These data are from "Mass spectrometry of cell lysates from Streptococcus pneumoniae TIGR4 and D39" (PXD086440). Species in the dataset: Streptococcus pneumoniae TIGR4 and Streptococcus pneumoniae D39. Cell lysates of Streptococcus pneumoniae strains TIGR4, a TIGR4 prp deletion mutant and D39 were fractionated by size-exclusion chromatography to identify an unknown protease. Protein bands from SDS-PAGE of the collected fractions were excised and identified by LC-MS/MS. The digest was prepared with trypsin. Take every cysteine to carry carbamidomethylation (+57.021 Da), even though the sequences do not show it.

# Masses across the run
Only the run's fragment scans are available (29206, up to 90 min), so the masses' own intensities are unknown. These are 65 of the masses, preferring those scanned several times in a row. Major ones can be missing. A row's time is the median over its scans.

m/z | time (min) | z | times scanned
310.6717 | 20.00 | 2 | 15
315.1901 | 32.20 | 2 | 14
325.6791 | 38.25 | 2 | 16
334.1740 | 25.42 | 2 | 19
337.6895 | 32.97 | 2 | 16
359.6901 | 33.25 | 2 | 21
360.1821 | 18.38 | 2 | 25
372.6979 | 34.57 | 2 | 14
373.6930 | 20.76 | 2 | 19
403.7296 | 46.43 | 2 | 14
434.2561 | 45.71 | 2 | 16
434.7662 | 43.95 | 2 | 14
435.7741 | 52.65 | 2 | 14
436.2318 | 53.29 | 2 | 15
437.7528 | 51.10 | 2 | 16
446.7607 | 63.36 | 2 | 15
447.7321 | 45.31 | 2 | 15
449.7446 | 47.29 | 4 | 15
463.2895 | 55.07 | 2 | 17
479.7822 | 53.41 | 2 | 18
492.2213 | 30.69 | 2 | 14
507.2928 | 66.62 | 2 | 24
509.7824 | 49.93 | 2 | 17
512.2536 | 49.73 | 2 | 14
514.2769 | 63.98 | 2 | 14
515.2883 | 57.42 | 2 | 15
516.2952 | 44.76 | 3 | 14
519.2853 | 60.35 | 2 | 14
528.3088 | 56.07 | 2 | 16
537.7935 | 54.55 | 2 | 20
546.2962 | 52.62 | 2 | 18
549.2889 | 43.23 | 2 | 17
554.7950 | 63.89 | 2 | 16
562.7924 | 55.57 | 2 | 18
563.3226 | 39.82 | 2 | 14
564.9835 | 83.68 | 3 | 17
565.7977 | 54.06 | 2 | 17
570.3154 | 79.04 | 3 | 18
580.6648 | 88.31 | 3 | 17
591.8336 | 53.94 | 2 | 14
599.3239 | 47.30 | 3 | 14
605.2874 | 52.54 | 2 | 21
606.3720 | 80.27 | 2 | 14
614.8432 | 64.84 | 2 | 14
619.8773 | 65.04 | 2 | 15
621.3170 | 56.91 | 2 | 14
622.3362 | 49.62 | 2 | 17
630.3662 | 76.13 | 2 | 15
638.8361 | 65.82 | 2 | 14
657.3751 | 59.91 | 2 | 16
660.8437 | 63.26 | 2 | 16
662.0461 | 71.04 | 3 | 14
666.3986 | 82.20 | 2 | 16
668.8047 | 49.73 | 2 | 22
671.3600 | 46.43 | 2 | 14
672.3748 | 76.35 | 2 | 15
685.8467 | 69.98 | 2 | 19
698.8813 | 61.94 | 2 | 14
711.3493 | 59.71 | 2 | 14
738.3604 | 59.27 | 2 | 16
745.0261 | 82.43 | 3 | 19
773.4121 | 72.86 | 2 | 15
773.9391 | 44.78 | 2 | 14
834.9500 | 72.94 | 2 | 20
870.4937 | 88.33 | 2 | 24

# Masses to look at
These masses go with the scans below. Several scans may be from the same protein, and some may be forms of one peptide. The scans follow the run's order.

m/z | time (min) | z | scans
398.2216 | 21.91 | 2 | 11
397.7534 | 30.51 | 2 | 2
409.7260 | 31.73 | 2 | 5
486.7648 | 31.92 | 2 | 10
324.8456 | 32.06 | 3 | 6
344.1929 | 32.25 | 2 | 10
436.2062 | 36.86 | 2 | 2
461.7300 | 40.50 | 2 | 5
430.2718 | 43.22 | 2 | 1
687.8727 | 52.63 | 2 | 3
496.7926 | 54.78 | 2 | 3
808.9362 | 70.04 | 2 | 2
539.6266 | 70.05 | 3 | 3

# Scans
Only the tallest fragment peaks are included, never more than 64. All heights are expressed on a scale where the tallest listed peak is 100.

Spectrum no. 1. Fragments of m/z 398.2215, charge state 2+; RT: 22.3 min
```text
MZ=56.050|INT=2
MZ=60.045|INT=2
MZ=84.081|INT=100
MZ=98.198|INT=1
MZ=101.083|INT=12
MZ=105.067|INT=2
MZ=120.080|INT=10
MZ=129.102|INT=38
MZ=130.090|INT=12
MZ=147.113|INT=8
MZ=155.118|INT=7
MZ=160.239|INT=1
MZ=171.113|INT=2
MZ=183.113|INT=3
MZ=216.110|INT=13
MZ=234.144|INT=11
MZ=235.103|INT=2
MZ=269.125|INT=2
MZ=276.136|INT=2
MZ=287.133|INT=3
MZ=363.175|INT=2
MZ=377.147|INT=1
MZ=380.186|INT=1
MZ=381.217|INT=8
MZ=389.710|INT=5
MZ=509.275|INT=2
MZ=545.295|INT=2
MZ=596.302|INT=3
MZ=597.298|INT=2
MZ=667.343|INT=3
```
Possible sequences: {"KASQFSK": 0.99}
Source protein: Small ribosomal subunit protein uS9 (rpsI, Q04MF5)
Annotation: y1 +K at 147.113, y2 +S at 234.144, y3 +F at 381.217, y4 +Q at 509.275, y5 +S at 596.302, y6 +A at 667.343, y1-18 at 129.102, b2-17 at 183.113, prec-17^2+ at 389.710, int(ASQ-18) at 269.125, int(ASQ) at 287.133, imm(S) at 60.045, imm(K-17) at 84.081, imm(F) at 120.080

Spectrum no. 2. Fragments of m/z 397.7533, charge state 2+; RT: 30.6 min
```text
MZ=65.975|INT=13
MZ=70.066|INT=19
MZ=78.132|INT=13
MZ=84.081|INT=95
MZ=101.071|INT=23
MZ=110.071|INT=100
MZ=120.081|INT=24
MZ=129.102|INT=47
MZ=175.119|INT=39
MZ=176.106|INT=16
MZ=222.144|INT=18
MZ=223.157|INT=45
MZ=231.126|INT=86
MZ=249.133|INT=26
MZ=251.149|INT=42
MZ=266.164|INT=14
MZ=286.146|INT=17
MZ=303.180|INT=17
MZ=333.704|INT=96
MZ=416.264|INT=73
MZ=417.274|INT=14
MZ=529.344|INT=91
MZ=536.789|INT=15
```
Possible sequences: {"KHILGAR": 0.99}
Source protein: Rhodanese-like domain (SPD_0590, A0A0H2ZLF6)
Annotation: y1 +R at 175.119, y3 +GA at 303.180, y4 +L at 416.264, y5 +I at 529.344, y6^2+ +H at 333.704, b2 +KH at 266.164, y3-17 at 286.146, b2-17 at 249.133, int(HI-28) at 223.157, int(HI) at 251.149, imm(K-17) at 84.081, imm(H) at 110.071

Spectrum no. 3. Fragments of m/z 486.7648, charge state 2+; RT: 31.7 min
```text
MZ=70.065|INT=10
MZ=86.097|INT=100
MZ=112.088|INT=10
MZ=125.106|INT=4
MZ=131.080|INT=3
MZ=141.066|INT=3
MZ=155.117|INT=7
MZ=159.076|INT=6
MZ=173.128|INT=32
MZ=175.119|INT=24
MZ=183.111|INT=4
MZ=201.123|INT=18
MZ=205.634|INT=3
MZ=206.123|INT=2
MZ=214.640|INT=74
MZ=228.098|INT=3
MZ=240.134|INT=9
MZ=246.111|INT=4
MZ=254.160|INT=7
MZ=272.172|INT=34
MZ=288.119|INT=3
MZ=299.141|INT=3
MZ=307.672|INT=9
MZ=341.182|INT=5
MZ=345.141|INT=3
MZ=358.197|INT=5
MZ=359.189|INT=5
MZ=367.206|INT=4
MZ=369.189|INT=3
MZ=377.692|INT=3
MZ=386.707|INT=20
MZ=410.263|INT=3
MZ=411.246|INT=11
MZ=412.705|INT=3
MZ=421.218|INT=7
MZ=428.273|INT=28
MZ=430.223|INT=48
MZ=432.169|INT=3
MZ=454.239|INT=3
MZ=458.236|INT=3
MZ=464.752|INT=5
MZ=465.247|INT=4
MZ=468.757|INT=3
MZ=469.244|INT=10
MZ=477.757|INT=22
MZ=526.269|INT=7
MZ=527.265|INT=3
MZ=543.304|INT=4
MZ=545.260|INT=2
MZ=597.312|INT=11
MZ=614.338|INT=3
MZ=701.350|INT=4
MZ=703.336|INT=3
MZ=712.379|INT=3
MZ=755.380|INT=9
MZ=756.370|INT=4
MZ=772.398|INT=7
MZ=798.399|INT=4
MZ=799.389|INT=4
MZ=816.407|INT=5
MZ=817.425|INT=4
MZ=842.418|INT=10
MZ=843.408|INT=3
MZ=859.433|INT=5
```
Possible sequences: {"LSGTADRPR": 0.99}
Source protein: Large ribosomal subunit protein uL18 (rplR, Q04MM0)
Annotation: y1 +R at 175.119, y2 +P at 272.172, y3 +R at 428.273, y4 +D at 543.304, y5 +A at 614.338, y5^2+ at 307.672, y6^2+ +T at 358.197, y7 +G at 772.398, y7^2+ at 386.707, y8 +S at 859.433, b2 +LS at 201.123, b4 +GT at 359.189, b5 +A at 430.223, b6 +D at 545.260, b7 +R at 701.350, b8 +P at 798.399, y2-18 at 254.160, y3-18 at 410.263, y3-17 at 411.246, y4-17 at 526.269, y5-17 at 597.312, y7-17 at 755.380, y8-17 at 842.418, y8-18^2+ at 421.218, b2-18 at 183.111, b3-18 at 240.134, b4-18 at 341.182, a2 at 173.128, prec-18^2+ at 477.757, int(GT-28) at 131.080, int(GT-18) at 141.066, int(GT) at 159.076, int(TAD) at 288.119, int(GTAD) at 345.141, int(DRP) at 369.189, imm(P) at 70.065, imm(L/I) at 86.097, imm(R-17) at 112.088

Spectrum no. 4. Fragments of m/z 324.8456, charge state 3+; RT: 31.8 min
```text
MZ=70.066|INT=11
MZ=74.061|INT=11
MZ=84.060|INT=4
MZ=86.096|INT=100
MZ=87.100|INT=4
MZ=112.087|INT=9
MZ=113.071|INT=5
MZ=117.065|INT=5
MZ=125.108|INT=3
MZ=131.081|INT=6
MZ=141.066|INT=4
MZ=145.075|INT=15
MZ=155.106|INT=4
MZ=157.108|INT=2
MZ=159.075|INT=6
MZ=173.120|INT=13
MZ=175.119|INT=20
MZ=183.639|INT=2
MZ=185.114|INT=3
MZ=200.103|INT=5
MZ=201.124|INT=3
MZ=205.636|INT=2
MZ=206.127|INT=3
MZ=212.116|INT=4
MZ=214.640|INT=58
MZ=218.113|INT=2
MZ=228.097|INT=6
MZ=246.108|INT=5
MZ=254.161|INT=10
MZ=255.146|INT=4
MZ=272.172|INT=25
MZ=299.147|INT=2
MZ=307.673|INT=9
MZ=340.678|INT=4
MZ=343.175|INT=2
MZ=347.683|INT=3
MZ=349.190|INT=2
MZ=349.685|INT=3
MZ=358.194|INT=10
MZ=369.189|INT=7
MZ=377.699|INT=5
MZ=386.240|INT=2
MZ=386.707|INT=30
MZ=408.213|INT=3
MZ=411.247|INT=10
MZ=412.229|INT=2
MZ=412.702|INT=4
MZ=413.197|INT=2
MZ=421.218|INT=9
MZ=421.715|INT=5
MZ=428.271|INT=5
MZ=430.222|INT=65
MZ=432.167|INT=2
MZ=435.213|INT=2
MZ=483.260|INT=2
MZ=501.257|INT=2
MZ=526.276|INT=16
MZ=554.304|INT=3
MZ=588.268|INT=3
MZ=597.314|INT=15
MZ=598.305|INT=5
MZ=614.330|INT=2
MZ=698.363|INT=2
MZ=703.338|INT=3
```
The same neutral mass as scan 3, in a different charge state and at about the same time. Recurring here: scan 3's b5, y1, y2, y3, y5, y5^2+, y6^2+ and y7^2+.
Possible sequences: {"LSGTADRPR": 0.99}
Source protein: Large ribosomal subunit protein uL18 (rplR, Q04MM0)
Annotation: y1 +R at 175.119, y2 +P at 272.172, y3 +R at 428.271, y3^2+ at 214.640, y5 +AD at 614.330, y5^2+ at 307.673, y6^2+ +T at 358.194, y7^2+ +G at 386.707, b2 +LS at 201.124, b5 +GTA at 430.222, y1-18 at 157.108, y2-18 at 254.161, y2-17 at 255.146, y3-17 at 411.247, y3-17^2+ at 206.127, y4-17 at 526.276, y5-17 at 597.314, y6-17 at 698.363, y6-18^2+ at 349.190, y6-17^2+ at 349.685, y7-18^2+ at 377.699, y8-18^2+ at 421.218, y8-17^2+ at 421.715, int(GT-28) at 131.081, int(GT-18) at 141.066, int(GT) at 159.075, int(SGT-18) at 228.097, int(SGT) at 246.108, int(ADR) at 343.175, int(DRP) at 369.189, imm(P) at 70.066, imm(T) at 74.061, imm(L/I) at 86.096, imm(R-17) at 112.087, imm(L/I) iso1 at 87.100

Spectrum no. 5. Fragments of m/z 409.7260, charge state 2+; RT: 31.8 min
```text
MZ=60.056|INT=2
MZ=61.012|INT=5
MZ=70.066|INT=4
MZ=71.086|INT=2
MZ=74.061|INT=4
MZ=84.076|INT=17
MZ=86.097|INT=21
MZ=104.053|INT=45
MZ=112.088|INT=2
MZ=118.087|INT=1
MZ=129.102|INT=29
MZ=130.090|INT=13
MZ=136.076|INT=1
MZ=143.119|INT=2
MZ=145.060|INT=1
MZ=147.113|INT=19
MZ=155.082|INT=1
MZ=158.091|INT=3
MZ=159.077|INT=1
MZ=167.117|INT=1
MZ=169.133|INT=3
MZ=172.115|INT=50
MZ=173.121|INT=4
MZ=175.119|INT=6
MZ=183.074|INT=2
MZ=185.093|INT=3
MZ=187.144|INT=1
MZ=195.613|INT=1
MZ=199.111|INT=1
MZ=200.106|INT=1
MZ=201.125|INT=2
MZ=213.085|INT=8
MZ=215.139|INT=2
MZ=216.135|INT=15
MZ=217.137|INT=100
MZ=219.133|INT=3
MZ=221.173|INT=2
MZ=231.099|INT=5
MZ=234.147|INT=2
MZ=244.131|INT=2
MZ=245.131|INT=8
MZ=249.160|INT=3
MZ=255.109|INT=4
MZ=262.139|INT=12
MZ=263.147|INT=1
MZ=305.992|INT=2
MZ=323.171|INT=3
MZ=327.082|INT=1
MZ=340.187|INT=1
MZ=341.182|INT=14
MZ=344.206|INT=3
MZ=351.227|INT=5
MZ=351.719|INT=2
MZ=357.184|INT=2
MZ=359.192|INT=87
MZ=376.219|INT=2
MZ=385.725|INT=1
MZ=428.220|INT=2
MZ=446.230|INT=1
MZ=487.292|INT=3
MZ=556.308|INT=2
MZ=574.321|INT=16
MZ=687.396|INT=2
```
Possible sequences: {"MISKPDK": 0.99}
Source protein: Large ribosomal subunit protein uL18 (rplR, Q04MM0)
Annotation: y1 +K at 147.113, y2 +D at 262.139, y3 +P at 359.192, y4 +K at 487.292, y5 +S at 574.321, y6 +I at 687.396, y6^2+ at 344.206, b2 +MI at 245.131, y1-18 at 129.102, y2-18 at 244.131, y3-18 at 341.182, y5-18 at 556.308, a2 at 217.137, int(PD-28) at 185.093, int(IS) at 201.125, int(PD) at 213.085, int(SK) at 216.135, imm(P) at 70.066, imm(L/I) at 86.097, imm(M) at 104.053

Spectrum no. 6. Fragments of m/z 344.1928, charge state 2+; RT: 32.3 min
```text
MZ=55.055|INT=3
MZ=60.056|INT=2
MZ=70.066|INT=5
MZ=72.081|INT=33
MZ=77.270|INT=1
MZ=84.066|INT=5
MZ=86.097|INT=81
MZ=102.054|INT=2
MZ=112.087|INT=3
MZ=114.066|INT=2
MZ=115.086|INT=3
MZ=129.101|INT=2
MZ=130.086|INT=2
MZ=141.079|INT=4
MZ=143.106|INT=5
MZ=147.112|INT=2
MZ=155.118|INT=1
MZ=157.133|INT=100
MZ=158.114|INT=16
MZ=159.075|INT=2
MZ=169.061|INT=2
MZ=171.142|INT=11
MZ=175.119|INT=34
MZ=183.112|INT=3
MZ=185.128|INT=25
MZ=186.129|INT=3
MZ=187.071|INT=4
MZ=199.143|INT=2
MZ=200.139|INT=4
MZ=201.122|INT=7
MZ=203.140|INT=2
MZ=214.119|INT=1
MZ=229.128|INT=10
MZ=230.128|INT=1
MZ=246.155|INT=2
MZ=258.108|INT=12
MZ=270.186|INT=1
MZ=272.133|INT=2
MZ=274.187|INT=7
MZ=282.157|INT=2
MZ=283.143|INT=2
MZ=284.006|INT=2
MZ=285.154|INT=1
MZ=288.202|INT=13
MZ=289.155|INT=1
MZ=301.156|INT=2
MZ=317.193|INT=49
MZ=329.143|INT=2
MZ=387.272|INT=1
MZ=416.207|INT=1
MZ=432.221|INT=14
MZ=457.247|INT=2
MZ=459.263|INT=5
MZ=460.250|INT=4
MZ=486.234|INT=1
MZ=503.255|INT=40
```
Possible sequences: {"ALADAAR": 0.98}
Source protein: Large ribosomal subunit protein uL18 (rplR, Q04MM0)
Annotation: y1 +R at 175.119, y2 +A at 246.155, y3 +A at 317.193, y4 +D at 432.221, y5 +A at 503.255, b2 +AL at 185.128, y2-17 at 229.128, y5-17 at 486.234, a2 at 157.133, int(AD-28) at 159.075, int(AD) at 187.071, int(ADA) at 258.108, int(ADAA) at 329.143, imm(L/I) at 86.097, imm(R-17) at 112.087

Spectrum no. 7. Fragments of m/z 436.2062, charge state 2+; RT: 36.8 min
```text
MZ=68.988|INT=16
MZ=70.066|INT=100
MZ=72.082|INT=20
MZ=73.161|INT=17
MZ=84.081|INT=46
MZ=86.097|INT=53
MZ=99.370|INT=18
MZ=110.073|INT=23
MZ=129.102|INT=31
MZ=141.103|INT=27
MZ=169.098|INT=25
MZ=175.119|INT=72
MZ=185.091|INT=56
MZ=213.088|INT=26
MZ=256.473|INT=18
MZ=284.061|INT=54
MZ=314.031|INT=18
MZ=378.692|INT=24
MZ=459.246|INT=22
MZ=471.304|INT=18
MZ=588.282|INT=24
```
Possible sequences: {"DPAEFHR": 0.99}
Source protein: Rhodanese-like domain (SPD_0590, A0A0H2ZLF6)
Annotation: y1 +R at 175.119, y3 +FH at 459.246, y4 +E at 588.282, y6^2+ +PA at 378.692, b2 +DP at 213.088, a2 at 185.091, int(PA-28) at 141.103, int(PA) at 169.098, imm(P) at 70.066, imm(H) at 110.073

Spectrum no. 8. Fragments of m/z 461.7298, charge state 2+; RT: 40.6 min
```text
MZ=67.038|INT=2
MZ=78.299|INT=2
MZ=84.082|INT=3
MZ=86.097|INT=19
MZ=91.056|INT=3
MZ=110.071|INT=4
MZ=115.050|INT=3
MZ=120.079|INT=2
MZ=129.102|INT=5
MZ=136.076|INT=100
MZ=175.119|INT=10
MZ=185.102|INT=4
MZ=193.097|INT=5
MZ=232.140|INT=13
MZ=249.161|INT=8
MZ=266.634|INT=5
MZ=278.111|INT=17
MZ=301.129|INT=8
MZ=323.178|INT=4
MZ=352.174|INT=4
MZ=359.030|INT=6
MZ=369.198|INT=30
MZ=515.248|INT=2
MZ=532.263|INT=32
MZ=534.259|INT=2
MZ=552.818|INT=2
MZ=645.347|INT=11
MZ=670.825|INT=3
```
Possible sequences: {"GGYLYHGR": 0.99}
Source protein: Large ribosomal subunit protein uL18 (rplR, Q04MM0)
Annotation: y1 +R at 175.119, y2 +G at 232.140, y3 +H at 369.198, y4 +Y at 532.263, y4^2+ at 266.634, y5 +L at 645.347, y5^2+ at 323.178, b2 +GG at 115.050, b3 +Y at 278.111, y3-17 at 352.174, int(YH) at 301.129, imm(L/I) at 86.097, imm(H) at 110.071, imm(Y) at 136.076

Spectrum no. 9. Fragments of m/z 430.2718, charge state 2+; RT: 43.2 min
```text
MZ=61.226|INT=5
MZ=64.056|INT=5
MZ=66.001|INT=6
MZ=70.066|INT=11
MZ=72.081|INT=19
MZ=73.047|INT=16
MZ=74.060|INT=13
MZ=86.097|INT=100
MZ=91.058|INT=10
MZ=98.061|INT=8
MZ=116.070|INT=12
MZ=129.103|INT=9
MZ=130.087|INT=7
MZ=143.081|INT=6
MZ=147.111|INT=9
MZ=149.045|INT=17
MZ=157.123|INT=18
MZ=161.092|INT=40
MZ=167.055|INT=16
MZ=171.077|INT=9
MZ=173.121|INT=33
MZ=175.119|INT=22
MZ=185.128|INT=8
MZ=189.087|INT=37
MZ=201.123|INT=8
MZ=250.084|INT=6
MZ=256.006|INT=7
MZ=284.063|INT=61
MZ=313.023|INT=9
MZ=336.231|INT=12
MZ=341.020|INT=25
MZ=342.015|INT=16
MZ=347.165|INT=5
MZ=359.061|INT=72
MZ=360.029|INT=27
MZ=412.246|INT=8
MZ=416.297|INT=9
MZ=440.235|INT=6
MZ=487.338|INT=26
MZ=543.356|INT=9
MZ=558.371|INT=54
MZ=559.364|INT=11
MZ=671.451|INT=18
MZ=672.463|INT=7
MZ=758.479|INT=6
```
Possible sequences: {"TSLAALRK": 0.99}
Source protein: Rhodanese-like domain (SPD_0590, A0A0H2ZLF6)
Annotation: y1 +K at 147.111, y3 +LR at 416.297, y4 +A at 487.338, y5 +A at 558.371, y6 +L at 671.451, y6^2+ at 336.231, y7 +S at 758.479, b2 +TS at 189.087, y1-18 at 129.103, y1-17 at 130.087, b2-18 at 171.077, a1 at 74.060, a2 at 161.092, int(AA) at 143.081, int(LA) at 185.128, int(SL) at 201.123, imm(L/I) at 86.097

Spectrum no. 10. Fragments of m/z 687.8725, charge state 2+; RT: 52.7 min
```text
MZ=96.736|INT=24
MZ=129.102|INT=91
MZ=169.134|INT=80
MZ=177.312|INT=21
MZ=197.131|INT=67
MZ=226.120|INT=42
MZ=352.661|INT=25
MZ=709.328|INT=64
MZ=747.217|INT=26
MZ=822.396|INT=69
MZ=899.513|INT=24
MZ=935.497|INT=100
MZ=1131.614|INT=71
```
Possible sequences: {"DKPVLLYENQR": 0.90}
Source protein: Rhodanese-like domain (SPD_0590, A0A0H2ZLF6)
Annotation: y5 at 709.328, y6 +L at 822.396, y7 +L at 935.497, y9 +PV at 1131.614, b2-18 at 226.120, int(PV-28) at 169.134, int(PV) at 197.131

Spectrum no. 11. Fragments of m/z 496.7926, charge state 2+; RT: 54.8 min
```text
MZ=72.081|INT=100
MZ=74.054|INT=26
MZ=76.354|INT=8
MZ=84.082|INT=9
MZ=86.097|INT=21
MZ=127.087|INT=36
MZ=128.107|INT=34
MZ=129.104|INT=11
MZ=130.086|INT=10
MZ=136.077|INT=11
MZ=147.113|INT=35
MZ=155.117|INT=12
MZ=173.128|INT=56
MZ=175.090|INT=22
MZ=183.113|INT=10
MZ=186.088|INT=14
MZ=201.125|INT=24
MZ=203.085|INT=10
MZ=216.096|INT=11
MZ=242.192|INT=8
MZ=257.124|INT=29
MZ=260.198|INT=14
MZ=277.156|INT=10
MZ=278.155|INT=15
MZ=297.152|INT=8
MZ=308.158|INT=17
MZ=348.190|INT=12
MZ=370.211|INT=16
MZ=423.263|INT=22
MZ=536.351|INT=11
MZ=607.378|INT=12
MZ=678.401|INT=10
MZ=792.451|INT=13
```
Possible sequences: {"VTNAALYLK": 0.99}
Source protein: Rhodanese-like domain (SPD_0590, A0A0H2ZLF6)
Annotation: y1 +K at 147.113, y2 +L at 260.198, y3 +Y at 423.263, y4 +L at 536.351, y5 +A at 607.378, y7 +NA at 792.451, b2 +VT at 201.125, y1-18 at 129.104, y1-17 at 130.086, b2-18 at 183.113, b3-18 at 297.152, a2 at 173.128, int(NA) at 186.088, int(NAA) at 257.124, int(LY) at 277.156, int(NAAL) at 370.211, imm(V) at 72.081, imm(K-17) at 84.082, imm(L/I) at 86.097, imm(Y) at 136.077

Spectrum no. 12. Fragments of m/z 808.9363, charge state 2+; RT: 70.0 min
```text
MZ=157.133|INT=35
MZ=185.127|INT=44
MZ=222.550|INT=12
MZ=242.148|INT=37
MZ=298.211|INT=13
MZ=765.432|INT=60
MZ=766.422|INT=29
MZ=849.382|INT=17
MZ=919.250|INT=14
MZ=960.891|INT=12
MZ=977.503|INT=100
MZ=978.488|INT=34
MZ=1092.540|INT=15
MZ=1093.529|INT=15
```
Possible sequences: {"ALLQVDPDFRDSLK": 0.90}
Source protein: Small ribosomal subunit protein uS9 (rpsI, Q04MF5)
Annotation: y6 at 765.432, y8 +PD at 977.503, y9 +D at 1092.540, b2 +AL at 185.127, b3 +L at 298.211, a2 at 157.133, int(LQ) at 242.148

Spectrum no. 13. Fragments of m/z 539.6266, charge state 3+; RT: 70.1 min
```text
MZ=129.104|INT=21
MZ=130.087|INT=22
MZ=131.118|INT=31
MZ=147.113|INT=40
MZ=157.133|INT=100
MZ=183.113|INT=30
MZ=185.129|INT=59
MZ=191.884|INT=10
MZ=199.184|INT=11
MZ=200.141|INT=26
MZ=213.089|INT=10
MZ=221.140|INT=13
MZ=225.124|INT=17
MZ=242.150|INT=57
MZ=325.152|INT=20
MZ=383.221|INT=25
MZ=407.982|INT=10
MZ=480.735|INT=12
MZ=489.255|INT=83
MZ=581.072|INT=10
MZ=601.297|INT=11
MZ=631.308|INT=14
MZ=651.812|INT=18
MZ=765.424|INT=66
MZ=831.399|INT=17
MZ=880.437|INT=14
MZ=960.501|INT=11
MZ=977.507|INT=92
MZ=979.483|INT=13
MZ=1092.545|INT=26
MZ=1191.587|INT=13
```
Same neutral mass as scan 12, in a different charge state and at about the same time. The peaks in common include scan 12's b2, y6, y8 and y9.
Possible sequences: {"ALLQVDPDFRDSLK": 0.99}
Source protein: Small ribosomal subunit protein uS9 (rpsI, Q04MF5)
Annotation: y1 +K at 147.113, y6 at 765.424, y6^2+ at 383.221, y7 +D at 880.437, y8 +P at 977.507, y8^2+ at 489.255, y9 +D at 1092.545, y10 +V at 1191.587, b2 +AL at 185.129, y1-18 at 129.104, y1-17 at 130.087, y8-17^2+ at 480.735, y11-17^2+ at 651.812, a2 at 157.133, int(DP) at 213.089, int(LQ) at 242.150

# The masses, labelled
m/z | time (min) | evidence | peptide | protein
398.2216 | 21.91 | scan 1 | KASQFSK | rpsI
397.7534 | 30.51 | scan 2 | KHILGAR | Rhodanese-like domain (A0A0H2ZLF6)
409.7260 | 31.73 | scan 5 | MISKPDK | rplR
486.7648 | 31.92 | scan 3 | LSGTADRPR | rplR
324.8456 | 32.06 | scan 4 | LSGTADRPR | rplR
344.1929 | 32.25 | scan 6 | ALADAAR | rplR
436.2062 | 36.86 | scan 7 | DPAEFHR | Rhodanese-like domain (A0A0H2ZLF6)
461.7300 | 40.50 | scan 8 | GGYLYHGR | rplR
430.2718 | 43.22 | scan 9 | TSLAALRK | Rhodanese-like domain (A0A0H2ZLF6)
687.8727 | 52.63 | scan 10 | DKPVLLYENQR | Rhodanese-like domain (A0A0H2ZLF6)
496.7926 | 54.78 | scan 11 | VTNAALYLK | Rhodanese-like domain (A0A0H2ZLF6)
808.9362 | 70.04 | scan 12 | ALLQVDPDFRDSLK | rpsI
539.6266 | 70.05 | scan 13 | ALLQVDPDFRDSLK | rpsI

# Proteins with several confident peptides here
- Scans 1, 12 and 13: 2 peptides of Small ribosomal subunit protein uS9 (rpsI, Q04MF5). These scans cover residues 86-99 and 123-129 of its 130 residues.
- Scans 2, 7, 9, 10 and 11: 5 peptides of Rhodanese-like domain (SPD_0590, A0A0H2ZLF6). These scans cover residues 50-63, 72-90 and 94-102 of its 126 residues.
- Scans 3, 4, 5, 6 and 8: 4 peptides of Large ribosomal subunit protein uL18 (rplR, Q04MM0). These scans cover residues 1-7, 22-30, 96-103 and 106-112 of its 118 residues.